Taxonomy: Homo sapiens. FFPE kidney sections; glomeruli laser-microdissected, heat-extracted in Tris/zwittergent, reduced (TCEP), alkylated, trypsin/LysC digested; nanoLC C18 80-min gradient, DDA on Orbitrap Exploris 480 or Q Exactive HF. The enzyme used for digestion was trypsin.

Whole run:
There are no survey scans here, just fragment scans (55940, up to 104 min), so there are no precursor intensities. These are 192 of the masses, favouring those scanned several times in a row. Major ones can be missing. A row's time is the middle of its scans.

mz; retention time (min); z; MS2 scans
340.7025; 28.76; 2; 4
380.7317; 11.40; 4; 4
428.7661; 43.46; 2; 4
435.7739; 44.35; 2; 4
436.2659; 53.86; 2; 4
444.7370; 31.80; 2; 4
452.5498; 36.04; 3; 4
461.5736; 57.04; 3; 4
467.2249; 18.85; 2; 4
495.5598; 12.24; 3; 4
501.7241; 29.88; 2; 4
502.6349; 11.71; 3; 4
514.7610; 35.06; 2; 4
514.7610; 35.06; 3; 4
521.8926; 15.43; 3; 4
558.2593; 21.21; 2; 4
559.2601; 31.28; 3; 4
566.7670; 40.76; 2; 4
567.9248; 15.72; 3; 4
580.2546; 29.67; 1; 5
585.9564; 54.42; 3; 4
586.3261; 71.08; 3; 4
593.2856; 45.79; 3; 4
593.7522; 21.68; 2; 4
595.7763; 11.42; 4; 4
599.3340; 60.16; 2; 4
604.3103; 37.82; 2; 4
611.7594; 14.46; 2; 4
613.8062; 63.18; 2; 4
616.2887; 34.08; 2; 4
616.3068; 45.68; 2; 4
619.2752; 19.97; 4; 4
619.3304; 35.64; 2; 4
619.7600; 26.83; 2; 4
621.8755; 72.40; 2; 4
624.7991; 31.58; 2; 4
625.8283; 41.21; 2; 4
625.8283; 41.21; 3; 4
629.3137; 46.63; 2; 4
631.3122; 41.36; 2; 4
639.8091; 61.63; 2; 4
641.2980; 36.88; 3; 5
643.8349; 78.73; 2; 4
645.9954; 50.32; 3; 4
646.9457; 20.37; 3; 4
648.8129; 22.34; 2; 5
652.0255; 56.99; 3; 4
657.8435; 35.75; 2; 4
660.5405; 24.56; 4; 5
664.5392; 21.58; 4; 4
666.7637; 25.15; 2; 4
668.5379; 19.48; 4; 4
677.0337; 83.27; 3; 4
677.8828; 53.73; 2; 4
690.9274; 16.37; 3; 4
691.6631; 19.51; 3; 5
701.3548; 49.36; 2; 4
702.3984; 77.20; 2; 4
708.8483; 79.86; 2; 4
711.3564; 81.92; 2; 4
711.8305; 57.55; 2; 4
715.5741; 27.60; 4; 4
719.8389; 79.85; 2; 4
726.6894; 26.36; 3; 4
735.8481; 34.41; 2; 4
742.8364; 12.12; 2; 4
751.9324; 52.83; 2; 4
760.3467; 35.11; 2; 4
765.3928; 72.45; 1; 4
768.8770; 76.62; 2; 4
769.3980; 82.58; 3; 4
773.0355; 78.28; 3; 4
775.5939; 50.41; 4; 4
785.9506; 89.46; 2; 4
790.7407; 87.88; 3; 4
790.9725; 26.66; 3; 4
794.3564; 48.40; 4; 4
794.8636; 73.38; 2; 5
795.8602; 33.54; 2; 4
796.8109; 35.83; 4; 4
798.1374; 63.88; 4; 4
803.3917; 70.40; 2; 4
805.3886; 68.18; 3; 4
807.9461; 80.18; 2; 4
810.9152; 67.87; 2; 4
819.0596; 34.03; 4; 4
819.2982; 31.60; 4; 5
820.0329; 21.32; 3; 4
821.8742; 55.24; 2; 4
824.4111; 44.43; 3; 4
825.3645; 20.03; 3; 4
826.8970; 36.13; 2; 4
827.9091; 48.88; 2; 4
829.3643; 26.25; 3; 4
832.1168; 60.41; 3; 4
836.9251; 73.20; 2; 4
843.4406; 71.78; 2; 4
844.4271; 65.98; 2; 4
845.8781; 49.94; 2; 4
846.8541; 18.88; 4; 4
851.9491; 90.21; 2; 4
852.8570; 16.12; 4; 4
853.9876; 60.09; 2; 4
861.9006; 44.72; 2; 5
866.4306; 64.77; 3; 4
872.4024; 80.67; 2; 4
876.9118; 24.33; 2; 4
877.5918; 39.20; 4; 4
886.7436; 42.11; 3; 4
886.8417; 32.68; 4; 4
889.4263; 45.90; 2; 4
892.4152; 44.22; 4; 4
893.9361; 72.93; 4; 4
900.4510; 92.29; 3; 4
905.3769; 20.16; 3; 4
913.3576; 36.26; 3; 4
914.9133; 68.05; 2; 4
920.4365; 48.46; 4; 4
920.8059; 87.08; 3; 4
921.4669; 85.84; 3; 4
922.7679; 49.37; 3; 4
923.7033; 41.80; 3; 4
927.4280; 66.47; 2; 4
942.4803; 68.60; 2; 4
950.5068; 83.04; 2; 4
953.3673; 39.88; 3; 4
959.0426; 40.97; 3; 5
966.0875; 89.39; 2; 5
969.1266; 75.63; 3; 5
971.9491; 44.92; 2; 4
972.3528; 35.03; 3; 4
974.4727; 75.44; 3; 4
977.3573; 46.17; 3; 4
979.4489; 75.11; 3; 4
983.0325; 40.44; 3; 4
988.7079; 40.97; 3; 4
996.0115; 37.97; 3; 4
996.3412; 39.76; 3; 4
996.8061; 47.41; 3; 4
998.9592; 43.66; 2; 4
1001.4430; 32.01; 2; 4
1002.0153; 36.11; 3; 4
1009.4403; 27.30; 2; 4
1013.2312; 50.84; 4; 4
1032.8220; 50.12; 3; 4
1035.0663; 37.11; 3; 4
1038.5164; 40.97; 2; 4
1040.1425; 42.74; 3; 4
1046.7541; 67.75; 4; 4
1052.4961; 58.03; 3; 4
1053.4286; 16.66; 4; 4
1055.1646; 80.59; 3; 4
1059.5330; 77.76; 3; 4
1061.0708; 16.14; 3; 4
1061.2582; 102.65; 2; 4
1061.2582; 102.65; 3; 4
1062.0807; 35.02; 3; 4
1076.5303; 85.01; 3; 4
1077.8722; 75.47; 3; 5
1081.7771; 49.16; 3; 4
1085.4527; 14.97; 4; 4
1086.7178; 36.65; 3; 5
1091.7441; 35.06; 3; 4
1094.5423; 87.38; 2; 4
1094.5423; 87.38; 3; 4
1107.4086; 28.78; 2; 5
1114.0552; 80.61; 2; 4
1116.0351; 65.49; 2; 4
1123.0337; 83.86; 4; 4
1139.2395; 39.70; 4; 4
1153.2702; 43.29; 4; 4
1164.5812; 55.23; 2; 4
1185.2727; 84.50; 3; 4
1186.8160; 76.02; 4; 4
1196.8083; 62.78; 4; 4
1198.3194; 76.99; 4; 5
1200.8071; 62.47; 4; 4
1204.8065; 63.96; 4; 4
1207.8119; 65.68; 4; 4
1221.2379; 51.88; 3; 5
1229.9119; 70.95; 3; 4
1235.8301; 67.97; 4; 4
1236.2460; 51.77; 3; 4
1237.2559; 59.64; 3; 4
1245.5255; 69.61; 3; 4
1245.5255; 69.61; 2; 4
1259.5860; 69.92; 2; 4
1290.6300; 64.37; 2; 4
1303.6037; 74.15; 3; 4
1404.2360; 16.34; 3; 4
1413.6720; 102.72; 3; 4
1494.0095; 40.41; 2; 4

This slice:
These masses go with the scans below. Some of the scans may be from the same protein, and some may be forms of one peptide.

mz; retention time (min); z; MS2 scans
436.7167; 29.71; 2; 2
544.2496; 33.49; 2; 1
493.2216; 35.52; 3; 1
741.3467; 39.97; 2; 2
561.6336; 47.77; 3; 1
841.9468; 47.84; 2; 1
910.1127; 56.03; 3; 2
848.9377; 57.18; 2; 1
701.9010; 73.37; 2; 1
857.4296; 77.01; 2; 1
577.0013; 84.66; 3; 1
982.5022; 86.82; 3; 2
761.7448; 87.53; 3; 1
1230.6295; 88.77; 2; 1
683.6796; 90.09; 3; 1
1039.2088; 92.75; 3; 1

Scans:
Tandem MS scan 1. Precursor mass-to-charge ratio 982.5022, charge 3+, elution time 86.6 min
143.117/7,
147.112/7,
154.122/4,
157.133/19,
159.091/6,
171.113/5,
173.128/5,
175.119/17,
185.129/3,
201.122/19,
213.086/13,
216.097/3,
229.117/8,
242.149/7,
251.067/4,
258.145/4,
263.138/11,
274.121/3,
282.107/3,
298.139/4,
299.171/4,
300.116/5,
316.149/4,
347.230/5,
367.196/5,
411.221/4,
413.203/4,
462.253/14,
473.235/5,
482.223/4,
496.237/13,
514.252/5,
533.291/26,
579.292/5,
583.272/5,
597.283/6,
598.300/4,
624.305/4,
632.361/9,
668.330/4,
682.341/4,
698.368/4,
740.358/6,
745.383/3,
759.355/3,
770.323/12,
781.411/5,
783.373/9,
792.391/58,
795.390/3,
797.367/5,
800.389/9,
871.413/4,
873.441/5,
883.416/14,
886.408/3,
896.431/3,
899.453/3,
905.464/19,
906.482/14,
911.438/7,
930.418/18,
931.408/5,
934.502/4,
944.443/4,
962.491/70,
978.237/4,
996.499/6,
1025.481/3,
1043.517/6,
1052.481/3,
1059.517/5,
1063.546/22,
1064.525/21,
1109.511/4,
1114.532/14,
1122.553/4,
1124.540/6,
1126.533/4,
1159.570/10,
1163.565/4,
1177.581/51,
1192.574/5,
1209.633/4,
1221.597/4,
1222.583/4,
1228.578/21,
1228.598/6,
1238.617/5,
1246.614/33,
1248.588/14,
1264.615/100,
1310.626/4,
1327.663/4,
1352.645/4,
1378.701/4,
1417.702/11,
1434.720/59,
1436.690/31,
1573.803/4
Putative IDs:
* ALPDSLTTWEIQGVGISNTGIC(cam)VADTVK (confident, 99%)
From: Complement C5 (C5, P01031)
Identified fragments:
143.117: internal-GI-CO
147.112: y1
157.133: a2
159.091: Imm-W
171.113: internal-GI
173.128: internal-SL-CO
185.129: b2
201.122: internal-SL
213.086: internal-PD
216.097: internal-NT
242.149: internal-IQ
258.145: y5-H2O(2+)
274.121: internal-IC(cam)
282.107: internal-PDS-H2O
298.139: internal-DSL-H2O
299.171: internal-IQG
300.116: internal-PDS
316.149: internal-DSL
347.230: y3
413.203: internal-LPDS
462.253: y4
473.235: y9-NH3(2+)
514.252: internal-PDSLT
533.291: y5
624.305: y12-NH3(2+)
632.361: y6
698.368: b7
781.411: b8-H2O
792.391: y7
905.464: y8
962.491: y9
1063.546: y10
1114.532: b10
1159.570: y11-H2O
1177.581: y11
1246.614: y12-H2O
1264.615: y12
1417.702: y14-NH3
1434.720: y14
1573.803: y16-NH3

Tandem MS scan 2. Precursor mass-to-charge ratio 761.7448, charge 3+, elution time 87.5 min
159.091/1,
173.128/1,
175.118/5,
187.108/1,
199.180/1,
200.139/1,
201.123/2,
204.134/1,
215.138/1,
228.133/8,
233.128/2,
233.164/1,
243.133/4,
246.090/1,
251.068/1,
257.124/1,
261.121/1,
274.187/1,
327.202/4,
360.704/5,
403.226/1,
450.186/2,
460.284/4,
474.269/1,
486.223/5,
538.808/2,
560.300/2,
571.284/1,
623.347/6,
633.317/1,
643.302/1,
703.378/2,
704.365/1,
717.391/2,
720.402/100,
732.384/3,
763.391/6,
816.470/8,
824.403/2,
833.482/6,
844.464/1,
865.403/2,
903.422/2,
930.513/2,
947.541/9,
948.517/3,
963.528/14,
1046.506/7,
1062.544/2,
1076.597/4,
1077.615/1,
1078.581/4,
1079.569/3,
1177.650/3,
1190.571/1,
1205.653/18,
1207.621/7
Putative IDs:
* AK(fo)VFKDVFLEMNIPYSVVR (fairly confident, 85%)
From: Complement C5 (C5, P01031)
Identified fragments:
175.118: y1
187.108: internal-SV
200.139: a2
215.138: internal-LE-CO
228.133: b2
233.128: internal-PY-CO
243.133: internal-LE
246.090: internal-MN
261.121: internal-PY
274.187: y2
327.202: b3
360.704: y6(2+)
460.284: y4
474.269: b4
538.808: b9(2+)
623.347: y5
703.378: y6-NH3
717.391: b6
720.402: y6
833.482: y7
963.528: b8
1205.653: b10
1207.621: y10

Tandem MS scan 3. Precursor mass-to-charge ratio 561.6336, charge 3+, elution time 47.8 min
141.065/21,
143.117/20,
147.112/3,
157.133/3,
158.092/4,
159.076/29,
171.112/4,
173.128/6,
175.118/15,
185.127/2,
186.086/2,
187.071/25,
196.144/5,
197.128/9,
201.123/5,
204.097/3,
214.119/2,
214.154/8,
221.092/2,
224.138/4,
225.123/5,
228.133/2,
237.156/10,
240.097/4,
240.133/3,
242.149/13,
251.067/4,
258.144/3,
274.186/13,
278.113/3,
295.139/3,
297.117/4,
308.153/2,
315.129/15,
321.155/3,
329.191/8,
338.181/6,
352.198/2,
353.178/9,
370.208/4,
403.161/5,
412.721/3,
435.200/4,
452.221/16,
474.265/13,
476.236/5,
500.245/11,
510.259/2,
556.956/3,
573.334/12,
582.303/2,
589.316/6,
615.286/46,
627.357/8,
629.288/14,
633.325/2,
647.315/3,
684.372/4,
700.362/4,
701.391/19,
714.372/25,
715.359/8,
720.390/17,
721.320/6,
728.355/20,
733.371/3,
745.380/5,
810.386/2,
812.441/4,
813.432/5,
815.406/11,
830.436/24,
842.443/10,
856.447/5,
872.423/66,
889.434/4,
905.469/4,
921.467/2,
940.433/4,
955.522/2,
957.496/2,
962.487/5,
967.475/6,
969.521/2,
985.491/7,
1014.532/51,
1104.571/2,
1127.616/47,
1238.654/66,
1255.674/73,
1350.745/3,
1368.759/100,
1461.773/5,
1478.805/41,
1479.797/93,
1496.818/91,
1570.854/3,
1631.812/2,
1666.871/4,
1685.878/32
Putative IDs:
* GEQIQLK(me)GTVYNYR (fairly confident, 90%)
From: Complement C5 (C5, P01031)
Identified fragments:
158.092: y1-NH3
159.076: a2
173.128: internal-TV-CO
175.118: y1
187.071: b2
201.123: internal-TV
214.154: internal-QI-CO
240.133: internal-GTV-H2O
242.149: internal-QI
258.144: internal-GTV
278.113: internal-YN
297.117: b3-H2O
315.129: b3
321.155: y2-NH3
338.181: y2
370.208: internal-QIQ
435.200: y3-NH3
452.221: y3
615.286: y4
813.432: y13(2+)
815.406: y6
872.423: y7
1014.532: y8
1127.616: y9
1238.654: y10-NH3
1255.674: y10
1350.745: y11-H2O
1368.759: y11
1478.805: y12-H2O
1479.797: y12-NH3
1496.818: y12

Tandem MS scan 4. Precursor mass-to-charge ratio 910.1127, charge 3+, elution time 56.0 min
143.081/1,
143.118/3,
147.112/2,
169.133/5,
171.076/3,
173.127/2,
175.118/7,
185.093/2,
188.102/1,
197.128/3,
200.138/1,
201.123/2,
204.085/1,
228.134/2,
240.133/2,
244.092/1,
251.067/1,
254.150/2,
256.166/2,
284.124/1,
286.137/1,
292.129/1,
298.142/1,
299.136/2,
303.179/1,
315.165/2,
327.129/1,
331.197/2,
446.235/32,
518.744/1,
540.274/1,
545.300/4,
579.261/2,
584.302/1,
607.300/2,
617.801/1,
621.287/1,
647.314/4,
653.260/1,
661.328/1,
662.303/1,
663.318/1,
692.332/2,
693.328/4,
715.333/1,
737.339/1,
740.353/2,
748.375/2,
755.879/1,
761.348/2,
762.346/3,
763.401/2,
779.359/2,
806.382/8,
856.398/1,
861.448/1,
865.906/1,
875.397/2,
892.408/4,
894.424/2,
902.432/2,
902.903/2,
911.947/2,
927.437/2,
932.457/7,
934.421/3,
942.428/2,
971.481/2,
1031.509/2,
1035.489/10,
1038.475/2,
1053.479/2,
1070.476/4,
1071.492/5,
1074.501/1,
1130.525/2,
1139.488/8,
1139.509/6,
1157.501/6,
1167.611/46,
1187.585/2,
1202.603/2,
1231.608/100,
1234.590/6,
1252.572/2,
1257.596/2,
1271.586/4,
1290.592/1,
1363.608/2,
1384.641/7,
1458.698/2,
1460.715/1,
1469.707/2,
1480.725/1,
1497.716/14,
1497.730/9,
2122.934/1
Putative IDs:
* EK(me)FSDASYQSINIPVTQNM(ox)VPSSR (leaning, 65%)
* E(me)KFSDASYQSINIPVTQNM(ox)VPSSR (doubtful, 15%)
* EKFSD(me)ASYQSINIPVTQNM(ox)VPSSR (doubtful, 5%)
From: Complement C5 (C5, P01031)
Identified fragments (best match):
169.133: internal-PV-CO
173.127: internal-SI-CO
175.118: y1
185.093: internal-PS
197.128: internal-PV
200.138: internal-IN-CO
201.123: internal-SI
228.134: internal-IN
254.150: b2-H2O
292.129: internal-YQ
315.165: internal-SIN
446.235: y4
540.274: internal-PVTQN
545.300: y5
579.261: b10(2+)
607.300: y11-H2O(2+)
621.287: b5
692.332: b6
740.353: b13-H2O(2+)
761.348: b7-H2O
779.359: b7
806.382: y7
942.428: b8
1035.489: y9
1070.476: b9
1139.509: b10-H2O
1157.501: b10
1167.611: y11-CH4SO
1231.608: y11
1252.572: b11-H2O
1384.641: b12
1497.716: b13

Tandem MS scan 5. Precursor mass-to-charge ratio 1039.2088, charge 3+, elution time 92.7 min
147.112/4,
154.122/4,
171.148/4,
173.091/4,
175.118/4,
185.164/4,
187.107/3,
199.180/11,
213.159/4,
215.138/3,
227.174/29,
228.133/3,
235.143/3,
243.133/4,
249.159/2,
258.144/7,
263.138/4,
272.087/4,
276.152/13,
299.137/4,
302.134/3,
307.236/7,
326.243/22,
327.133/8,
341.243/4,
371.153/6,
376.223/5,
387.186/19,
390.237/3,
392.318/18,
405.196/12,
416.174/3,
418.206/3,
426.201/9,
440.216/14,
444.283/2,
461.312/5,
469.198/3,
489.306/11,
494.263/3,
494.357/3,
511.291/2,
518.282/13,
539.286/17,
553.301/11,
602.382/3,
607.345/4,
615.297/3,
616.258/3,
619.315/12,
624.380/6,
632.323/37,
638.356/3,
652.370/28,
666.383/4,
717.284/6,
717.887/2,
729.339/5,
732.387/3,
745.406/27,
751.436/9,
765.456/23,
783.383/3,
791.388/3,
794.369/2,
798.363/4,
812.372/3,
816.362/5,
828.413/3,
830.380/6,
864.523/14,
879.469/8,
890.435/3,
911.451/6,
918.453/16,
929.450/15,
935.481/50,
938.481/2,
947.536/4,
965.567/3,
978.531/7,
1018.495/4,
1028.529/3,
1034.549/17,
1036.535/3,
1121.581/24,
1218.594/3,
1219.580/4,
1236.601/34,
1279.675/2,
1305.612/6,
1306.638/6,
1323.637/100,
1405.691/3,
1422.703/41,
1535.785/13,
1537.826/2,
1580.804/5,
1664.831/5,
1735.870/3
Putative IDs:
* LLVYYIVTGEQTAELVSDSVW(kyn)LNIEEK (fairly confident, 90%)
From: Complement C5 (C5, P01031)
Identified fragments:
147.112: y1
173.091: internal-TA
185.164: internal-LV-CO
187.107: internal-VS
199.180: a2
213.159: internal-LV
215.138: internal-EL-CO
227.174: b2
228.133: internal-LN
235.143: internal-VY-CO
243.133: internal-EL
258.144: y2-H2O
263.138: internal-VY
276.152: y2
299.137: internal-YY-CO
302.134: internal-TAE
326.243: b3
327.133: internal-YY
376.223: internal-LVY
387.186: y3-H2O
405.196: y3
416.174: internal-TGEQ
418.206: internal-W(kyn)LN
426.201: internal-VYY
440.216: internal-YYI
461.312: a4
489.306: b4
518.282: y4
539.286: internal-LVYY
615.297: y5-NH3
632.323: y5
652.370: b5
745.406: y6
765.456: b6
864.523: b7
918.453: y7-NH3
935.481: y7
965.567: b8
1034.549: y8
1121.581: y9
1218.594: y10-H2O
1219.580: y10-NH3
1236.601: y10
1323.637: y11
1405.691: y12-NH3
1422.703: y12
1535.785: y13
1580.804: b14
1664.831: y14
1735.870: y15

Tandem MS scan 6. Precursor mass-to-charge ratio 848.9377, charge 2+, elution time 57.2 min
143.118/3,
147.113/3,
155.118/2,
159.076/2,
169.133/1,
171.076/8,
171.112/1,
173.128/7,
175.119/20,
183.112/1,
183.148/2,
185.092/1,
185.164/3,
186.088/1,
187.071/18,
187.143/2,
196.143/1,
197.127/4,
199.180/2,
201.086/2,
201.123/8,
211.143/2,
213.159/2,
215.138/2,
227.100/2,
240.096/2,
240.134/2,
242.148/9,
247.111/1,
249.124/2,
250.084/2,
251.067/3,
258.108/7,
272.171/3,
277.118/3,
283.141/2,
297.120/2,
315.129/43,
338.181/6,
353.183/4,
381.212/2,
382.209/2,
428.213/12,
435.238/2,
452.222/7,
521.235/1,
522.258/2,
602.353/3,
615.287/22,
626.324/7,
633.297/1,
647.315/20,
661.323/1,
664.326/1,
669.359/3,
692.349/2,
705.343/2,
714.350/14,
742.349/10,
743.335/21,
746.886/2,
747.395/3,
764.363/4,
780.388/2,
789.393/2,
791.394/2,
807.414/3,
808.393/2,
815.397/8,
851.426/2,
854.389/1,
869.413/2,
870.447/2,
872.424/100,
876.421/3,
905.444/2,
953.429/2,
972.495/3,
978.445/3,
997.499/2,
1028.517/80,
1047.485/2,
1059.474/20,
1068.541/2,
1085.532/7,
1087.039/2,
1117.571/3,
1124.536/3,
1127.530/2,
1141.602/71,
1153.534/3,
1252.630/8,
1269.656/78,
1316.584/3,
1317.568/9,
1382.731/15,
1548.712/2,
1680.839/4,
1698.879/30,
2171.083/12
Compared with scan 3, the neutral mass is about 13.98 Da heavier. Recurring here: scan 3's b2, b3, y1, y2, y3, y4, y6 and y7. Moved by the same mass: that scan's y8 to 1028.517, y9 to 1141.602, y10 to 1269.656, y11 to 1382.731.
Putative IDs:
* GEQIQLK(fo)GTVYNYR (fairly confident, 90%)
From: Complement C5 (C5, P01031)
Identified fragments:
159.076: a2
173.128: internal-TV-CO
175.119: y1
183.112: internal-TV-H2O
187.071: b2
201.123: internal-TV
240.096: internal-EQ-H2O
242.148: internal-QI
258.108: internal-EQ
297.120: b3-H2O
315.129: b3
338.181: y2
428.213: b4
452.222: y3
615.287: y4
626.324: y10-H2O(2+)
669.359: b6
714.350: y5
747.395: y12-NH3(2+)
815.397: y6
872.424: y7
1028.517: y8
1141.602: y9
1252.630: y10-NH3
1269.656: y10
1382.731: y11

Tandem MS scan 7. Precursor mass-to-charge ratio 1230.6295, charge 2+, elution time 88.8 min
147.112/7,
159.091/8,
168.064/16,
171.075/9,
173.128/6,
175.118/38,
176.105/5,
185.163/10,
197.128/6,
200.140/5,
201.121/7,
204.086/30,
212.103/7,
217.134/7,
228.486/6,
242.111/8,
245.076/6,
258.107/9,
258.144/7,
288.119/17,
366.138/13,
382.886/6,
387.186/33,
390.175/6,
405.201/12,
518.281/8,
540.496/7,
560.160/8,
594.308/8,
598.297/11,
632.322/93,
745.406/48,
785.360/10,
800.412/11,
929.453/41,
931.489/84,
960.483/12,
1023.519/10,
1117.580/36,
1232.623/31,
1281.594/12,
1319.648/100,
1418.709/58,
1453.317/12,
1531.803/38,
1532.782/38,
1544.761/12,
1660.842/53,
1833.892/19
Against scan 5, this peptide measures about 655.36 Da lighter. Recurring here: scan 5's y1, y3, y4, y5 and y6.
Putative IDs:
* IVTGEQTAELVSDSVWLNIEEK (confident, 99%)
From: Complement C5 (C5, P01031)
Identified fragments:
147.112: y1
159.091: Imm-W
173.128: internal-VT-CO
185.163: a2
201.121: internal-VT
258.107: internal-EQ
258.144: y2-H2O
288.119: internal-TGE
387.186: y3-H2O
405.201: y3
518.281: y4
632.322: y5
745.406: y6
800.412: b8
929.453: b9
931.489: y7
1117.580: y9
1232.623: y10
1319.648: y11
1418.709: y12
1531.803: y13
1660.842: y14

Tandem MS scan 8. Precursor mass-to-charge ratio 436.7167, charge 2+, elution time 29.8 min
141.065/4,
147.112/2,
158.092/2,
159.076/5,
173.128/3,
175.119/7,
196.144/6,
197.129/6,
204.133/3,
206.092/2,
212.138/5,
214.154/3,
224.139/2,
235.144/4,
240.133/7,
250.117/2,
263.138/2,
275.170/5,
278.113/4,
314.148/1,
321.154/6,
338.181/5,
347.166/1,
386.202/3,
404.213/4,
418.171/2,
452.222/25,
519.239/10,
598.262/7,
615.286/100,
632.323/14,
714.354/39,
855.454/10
Relative to scan 3, the neutral mass is about 810.46 Da lighter. Recurring here: scan 3's y1, y2, y3 and y4.
Putative IDs:
* GTVYNYR (confident, 99%)
From: Complement C5 (C5, P01031)
Identified fragments:
141.065: b2-H2O
158.092: y1-NH3
159.076: b2
175.119: y1
235.144: internal-VY-CO
240.133: b3-H2O
250.117: internal-YN-CO
263.138: internal-VY
278.113: internal-YN
321.154: y2-NH3
338.181: y2
452.222: y3
598.262: y4-NH3
615.286: y4
714.354: y5

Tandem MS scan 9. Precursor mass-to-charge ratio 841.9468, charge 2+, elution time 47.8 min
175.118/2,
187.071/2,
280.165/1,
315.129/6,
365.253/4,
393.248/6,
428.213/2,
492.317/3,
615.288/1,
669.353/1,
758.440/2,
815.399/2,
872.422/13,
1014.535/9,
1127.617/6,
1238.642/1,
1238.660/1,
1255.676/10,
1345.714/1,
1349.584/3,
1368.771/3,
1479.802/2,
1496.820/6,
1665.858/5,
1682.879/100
Same neutral mass as scan 3, at another charge and at about the same time. Shared peaks include scan 3's y4, y6, y7, y8, y9, y10, y11 and y12.
Putative IDs:
* GEQIQLK(me)GTVYNYR (fairly confident, 90%)
From: Complement C5 (C5, P01031)
Identified fragments:
175.118: y1
187.071: b2
315.129: b3
428.213: b4
615.288: y4
669.353: b6
815.399: y6
872.422: y7
1014.535: y8
1127.617: y9
1238.660: y10-NH3
1255.676: y10
1345.714: b12
1368.771: y11
1479.802: y12-NH3
1496.820: y12
1682.879: parent

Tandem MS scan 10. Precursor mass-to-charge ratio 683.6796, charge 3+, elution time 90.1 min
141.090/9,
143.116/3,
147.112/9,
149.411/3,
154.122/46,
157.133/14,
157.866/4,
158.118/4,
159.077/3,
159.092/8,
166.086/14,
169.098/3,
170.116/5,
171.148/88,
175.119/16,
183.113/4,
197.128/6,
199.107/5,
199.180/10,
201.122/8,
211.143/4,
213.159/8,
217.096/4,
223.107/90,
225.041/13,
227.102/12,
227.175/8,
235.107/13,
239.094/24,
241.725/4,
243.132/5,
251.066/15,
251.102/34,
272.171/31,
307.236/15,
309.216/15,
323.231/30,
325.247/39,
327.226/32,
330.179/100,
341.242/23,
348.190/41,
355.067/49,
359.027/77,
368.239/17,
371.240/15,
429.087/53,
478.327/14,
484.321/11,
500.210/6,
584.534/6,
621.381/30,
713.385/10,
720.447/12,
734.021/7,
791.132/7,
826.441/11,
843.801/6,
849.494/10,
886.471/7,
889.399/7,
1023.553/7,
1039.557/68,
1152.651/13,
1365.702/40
Putative IDs:
* SYFPESWLW(kyn)EVHLVPR (fairly confident, 90%)
From: Complement C5 (C5, P01031)
Identified fragments:
159.092: Imm-W
175.119: y1
223.107: a2
251.102: b2
272.171: y2
371.240: y3
484.321: y4
500.210: internal-PESW
621.381: y5
713.385: y11(2+)
720.447: y6
826.441: y13(2+)
849.494: y7
1039.557: y8
1152.651: y9

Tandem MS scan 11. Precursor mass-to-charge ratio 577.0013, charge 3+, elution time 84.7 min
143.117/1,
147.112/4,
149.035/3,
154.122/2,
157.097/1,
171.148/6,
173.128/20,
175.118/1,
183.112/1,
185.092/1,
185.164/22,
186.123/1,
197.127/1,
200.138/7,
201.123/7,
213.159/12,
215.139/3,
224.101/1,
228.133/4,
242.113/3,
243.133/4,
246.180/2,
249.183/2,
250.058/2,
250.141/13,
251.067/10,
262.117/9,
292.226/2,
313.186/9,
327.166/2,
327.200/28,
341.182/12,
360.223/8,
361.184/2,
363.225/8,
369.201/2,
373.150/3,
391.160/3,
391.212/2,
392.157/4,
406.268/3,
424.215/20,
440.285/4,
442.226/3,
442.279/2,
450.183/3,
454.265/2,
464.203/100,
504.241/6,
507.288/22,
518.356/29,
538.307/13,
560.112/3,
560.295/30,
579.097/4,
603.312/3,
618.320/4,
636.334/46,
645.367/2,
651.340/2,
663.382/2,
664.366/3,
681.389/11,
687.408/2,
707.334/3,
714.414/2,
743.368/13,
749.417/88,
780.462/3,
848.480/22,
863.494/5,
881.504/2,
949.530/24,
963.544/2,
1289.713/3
Putative IDs:
* VLNLPSGVTVLEFNVK (confident, 99%)
From: Complement C5 (C5, P01031)
Identified fragments:
147.112: y1
157.097: internal-GV
173.128: internal-VT-CO
183.112: internal-VT-H2O
185.092: internal-PS
185.164: a2
200.138: internal-LN-CO
201.123: internal-VT
213.159: b2
215.139: internal-LE-CO
224.101: internal-PSG-H2O
228.133: internal-LN
242.113: internal-PSG
243.133: internal-LE
246.180: y2
262.117: internal-FN
327.200: b3
341.182: internal-PSGV
360.223: y3
361.184: internal-FNV
373.150: internal-EFN-H2O
391.160: internal-EFN
440.285: b4
442.226: internal-PSGVT
504.241: internal-LEFN
507.288: y4
618.320: y5-H2O
636.334: y5
663.382: b7-H2O
664.366: b7-NH3
681.389: b7
749.417: y6
780.462: b8
848.480: y7
863.494: b9-H2O
881.504: b9
949.530: y8
963.544: b10-NH3
1289.713: y12

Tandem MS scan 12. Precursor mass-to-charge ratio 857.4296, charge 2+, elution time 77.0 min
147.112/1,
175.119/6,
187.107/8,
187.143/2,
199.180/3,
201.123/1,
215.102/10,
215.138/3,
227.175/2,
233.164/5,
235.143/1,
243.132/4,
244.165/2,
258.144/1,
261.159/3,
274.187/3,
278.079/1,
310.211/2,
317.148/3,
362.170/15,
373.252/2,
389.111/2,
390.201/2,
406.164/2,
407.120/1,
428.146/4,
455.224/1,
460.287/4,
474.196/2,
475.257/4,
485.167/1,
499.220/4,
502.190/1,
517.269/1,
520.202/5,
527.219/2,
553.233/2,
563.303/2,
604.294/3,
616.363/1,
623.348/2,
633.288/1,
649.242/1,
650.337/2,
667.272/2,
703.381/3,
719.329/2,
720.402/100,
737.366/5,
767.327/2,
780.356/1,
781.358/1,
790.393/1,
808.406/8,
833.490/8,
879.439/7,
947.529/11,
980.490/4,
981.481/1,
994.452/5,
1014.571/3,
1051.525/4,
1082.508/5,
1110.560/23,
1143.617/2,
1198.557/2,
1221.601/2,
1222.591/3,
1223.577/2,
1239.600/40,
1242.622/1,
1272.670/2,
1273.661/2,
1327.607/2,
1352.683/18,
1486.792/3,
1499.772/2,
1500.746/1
Against scan 2, this peptide measures about 569.37 Da lighter. Recurring here: that scan's y1, y2, y4, y5, y6 and y7.
Putative IDs:
* DVFLEM(diox)NIPYSVVR (fairly confident, 90%)
From: Complement C5 (C5, P01031)
Identified fragments:
175.119: y1
187.107: a2
215.102: b2
215.138: internal-LE-CO
233.164: internal-FL-CO
243.132: internal-LE
261.159: internal-FL
274.187: y2
278.079: internal-M(diox)N
362.170: b3
373.252: y3
389.111: internal-EM(diox)N-H2O
390.201: internal-FLE
406.164: internal-LEM(diox)
407.120: internal-EM(diox)N
460.287: y4
475.257: b4
520.202: internal-LEM(diox)N
553.233: internal-FLEM(diox)
604.294: b5
623.348: y5
703.381: y6-NH3
720.402: y6
767.327: b6
833.490: y7
947.529: y8
994.452: b8
1110.560: y9
1221.601: y10-H2O
1239.600: y10
1352.683: y11

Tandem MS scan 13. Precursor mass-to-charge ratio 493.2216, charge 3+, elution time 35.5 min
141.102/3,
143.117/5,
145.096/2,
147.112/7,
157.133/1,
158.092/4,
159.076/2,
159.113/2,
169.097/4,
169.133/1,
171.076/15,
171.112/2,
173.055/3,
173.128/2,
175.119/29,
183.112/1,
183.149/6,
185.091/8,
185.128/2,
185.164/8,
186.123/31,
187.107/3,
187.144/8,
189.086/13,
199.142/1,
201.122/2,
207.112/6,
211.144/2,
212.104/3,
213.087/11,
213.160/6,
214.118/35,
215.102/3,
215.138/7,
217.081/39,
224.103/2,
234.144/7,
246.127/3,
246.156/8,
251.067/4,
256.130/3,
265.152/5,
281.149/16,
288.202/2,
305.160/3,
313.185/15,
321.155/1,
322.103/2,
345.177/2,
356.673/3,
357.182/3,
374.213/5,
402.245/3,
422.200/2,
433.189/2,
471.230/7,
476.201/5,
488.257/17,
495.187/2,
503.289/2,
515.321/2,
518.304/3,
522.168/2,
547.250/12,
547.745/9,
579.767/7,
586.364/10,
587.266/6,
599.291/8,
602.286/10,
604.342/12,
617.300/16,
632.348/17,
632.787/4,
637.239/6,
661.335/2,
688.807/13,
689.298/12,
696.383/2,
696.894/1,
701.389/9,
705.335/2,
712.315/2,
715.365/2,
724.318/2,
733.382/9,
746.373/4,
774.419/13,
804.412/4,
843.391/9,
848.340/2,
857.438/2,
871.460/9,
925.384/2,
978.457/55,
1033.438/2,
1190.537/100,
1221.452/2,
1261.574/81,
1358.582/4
Putative IDs:
* TDAPDLPEENQAR plus a sodium ion in place of a proton (+21.982 Da), site not determined (fairly confident, 90%)
From: Complement C5 (C5, P01031)
Identified fragments:
141.102: internal-AP-CO
158.092: y1-NH3
169.097: internal-AP
175.119: y1
183.149: internal-LP-CO
185.091: internal-PD-CO
189.086: a2
211.144: internal-LP
213.087: internal-PD
217.081: b2
246.156: y2
357.182: y3-NH3
374.213: y3
433.189: y7(2+)
471.230: y4-NH3
488.257: y4
547.250: y9(2+)
587.266: y10-NH3(2+)
599.291: y5-H2O
617.300: y5
688.807: y12(2+)
848.340: y7-NH3
978.457: y8
1190.537: y10
1261.574: y11
1358.582: y12-H2O

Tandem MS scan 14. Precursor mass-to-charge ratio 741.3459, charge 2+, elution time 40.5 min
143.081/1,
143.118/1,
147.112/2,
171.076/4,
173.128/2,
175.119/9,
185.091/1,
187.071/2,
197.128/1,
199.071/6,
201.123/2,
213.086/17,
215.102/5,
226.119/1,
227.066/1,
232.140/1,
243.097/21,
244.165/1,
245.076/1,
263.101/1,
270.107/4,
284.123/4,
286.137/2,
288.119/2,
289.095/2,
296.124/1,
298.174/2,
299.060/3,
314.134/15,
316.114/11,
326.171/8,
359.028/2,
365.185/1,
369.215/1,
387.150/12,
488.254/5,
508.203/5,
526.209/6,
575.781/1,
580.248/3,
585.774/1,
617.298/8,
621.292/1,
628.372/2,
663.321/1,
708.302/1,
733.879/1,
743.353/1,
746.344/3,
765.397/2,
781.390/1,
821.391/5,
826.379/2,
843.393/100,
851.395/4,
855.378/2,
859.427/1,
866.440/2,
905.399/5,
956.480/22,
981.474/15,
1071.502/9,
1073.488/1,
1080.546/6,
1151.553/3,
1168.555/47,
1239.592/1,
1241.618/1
Against scan 13, the neutral mass is about 4.03 Da heavier. Recurring here: scan 13's y1, y4 and y5.
Putative IDs:
* (+26)-TDAPDLPEENQAR (leaning, 80%)
From: Complement C5 (C5, P01031), if the peptide is right
Identified fragments:
175.119: y1
185.091: internal-PD-CO
187.071: internal-DA
213.086: internal-PD
215.102: a2
243.097: b2
284.123: internal-DAP
286.137: a3
296.124: b3-H2O
314.134: b3
326.171: internal-PDL
488.254: y4
508.203: b5-H2O
526.209: b5
575.781: y10-H2O(2+)
617.298: y5
746.344: y6
843.393: y7
956.480: y8
1071.502: y9
1168.555: y10
1239.592: y11

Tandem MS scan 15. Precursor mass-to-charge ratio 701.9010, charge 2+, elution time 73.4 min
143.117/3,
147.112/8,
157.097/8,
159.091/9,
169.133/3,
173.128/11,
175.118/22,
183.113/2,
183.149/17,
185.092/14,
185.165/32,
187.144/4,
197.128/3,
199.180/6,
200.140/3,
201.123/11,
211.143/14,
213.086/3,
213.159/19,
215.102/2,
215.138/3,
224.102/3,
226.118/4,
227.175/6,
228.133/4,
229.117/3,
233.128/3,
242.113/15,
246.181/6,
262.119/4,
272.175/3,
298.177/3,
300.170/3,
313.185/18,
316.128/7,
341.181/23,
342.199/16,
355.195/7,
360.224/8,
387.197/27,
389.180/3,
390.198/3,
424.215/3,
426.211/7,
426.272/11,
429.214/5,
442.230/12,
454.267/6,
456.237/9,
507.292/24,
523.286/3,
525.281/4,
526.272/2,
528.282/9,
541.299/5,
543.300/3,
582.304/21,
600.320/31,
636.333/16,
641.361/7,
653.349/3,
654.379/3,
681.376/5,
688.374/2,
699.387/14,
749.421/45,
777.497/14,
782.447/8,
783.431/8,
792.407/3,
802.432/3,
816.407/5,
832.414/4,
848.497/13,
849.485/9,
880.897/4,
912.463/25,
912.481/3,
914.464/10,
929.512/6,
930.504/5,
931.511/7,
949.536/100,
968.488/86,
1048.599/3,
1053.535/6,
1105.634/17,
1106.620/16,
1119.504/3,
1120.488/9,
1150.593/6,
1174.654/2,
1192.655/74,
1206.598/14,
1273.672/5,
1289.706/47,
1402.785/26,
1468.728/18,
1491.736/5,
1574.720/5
Relative to scan 11, this peptide measures about 326.19 Da lighter. The peaks in common include scan 11's y2, y3, y4, y5, y6, y7, y8 and y12. Moved by the same mass: that scan's b7 to 355.195 (b4 here), b8 to 454.267 (b5 here).
Putative IDs:
* LPSGVTVLEFNVK (confident, 99%)
From: Complement C5 (C5, P01031)
Identified fragments:
147.112: y1
183.149: a2
211.143: b2
224.102: internal-PSG-H2O
242.113: internal-PSG
246.181: y2
298.177: b3
341.181: internal-PSGV
355.195: b4
360.224: y3
426.272: a5
442.230: internal-PSGVT
454.267: b5
507.292: y4
541.299: internal-PSGVTV
636.333: y5
654.379: b7
749.421: y6
848.497: y7
931.511: y8-H2O
949.536: y8
1048.599: y9
1105.634: y10
1174.654: y11-H2O
1192.655: y11
1289.706: y12
1402.785: parent

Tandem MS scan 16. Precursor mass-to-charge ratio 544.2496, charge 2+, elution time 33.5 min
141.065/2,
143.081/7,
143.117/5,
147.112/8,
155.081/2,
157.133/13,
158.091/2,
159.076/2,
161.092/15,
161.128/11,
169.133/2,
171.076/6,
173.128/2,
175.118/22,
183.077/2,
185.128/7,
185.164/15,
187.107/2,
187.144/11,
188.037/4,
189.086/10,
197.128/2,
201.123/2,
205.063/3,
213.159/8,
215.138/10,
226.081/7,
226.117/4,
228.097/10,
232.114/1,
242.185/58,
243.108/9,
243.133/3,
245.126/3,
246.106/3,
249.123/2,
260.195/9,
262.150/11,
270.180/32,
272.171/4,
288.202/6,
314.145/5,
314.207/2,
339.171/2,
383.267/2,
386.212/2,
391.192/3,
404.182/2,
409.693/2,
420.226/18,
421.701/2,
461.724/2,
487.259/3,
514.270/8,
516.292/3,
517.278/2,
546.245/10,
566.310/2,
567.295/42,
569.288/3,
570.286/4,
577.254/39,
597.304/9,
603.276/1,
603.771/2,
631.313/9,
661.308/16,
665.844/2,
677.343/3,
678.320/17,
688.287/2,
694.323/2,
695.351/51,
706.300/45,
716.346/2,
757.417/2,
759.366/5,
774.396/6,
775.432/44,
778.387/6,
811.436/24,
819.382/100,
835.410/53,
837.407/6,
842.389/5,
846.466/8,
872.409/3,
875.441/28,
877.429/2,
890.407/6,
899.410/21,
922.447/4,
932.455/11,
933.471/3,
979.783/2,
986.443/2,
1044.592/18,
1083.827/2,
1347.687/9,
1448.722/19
Putative IDs:
* TSGM(ox)QFC(pam)VK (leaning, 75%)
From: Complement C5 (C5, P01031), if the peptide is right
Identified fragments:
147.112: y1
161.092: a2
171.076: b2-H2O
189.086: b2
228.097: b3-H2O
246.106: b3
420.226: y3
421.701: y6(2+)
567.295: y4
678.320: y5-NH3
695.351: y5
778.387: y6-CH4SO
835.410: y7-CH4SO
842.389: y6
899.410: y7
922.447: y8-CH4SO
986.443: y8

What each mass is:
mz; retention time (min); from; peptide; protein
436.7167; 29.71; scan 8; GTVYNYR; C5
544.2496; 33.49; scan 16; TSGM(ox)QFC(pam)VK (uncertain); C5, if the peptide is right
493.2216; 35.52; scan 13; TDAPDLPEENQAR with a sodium ion in place of a proton (+21.982 Da); the site is not settled; C5
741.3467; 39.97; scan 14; (+26)-TDAPDLPEENQAR (uncertain); C5, if the peptide is right
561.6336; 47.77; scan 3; GEQIQLK(me)GTVYNYR; C5
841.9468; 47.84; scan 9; GEQIQLK(me)GTVYNYR; C5
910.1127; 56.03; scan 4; EK(me)FSDASYQSINIPVTQNM(ox)VPSSR (site uncertain); C5
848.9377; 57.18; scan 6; GEQIQLK(fo)GTVYNYR; C5
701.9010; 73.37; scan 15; LPSGVTVLEFNVK; C5
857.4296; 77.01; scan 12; DVFLEM(diox)NIPYSVVR; C5
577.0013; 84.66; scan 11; VLNLPSGVTVLEFNVK; C5
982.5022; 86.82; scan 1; ALPDSLTTWEIQGVGISNTGIC(cam)VADTVK; C5
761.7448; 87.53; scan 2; AK(fo)VFKDVFLEMNIPYSVVR; C5
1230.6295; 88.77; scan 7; IVTGEQTAELVSDSVWLNIEEK; C5
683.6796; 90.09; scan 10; SYFPESWLW(kyn)EVHLVPR; C5
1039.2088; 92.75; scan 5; LLVYYIVTGEQTAELVSDSVW(kyn)LNIEEK; C5

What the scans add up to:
- Scans 1, 2, 3, 4, 5, 6, 7, 8, 9, 10, 11, 12, 13 and 15: 12 peptides of Complement C5 (C5, P01031). These scans cover residues 421-449, 516-566, 767-782 and 789-849 of its 1676 residues. Scans 14 and 16 may belong here too.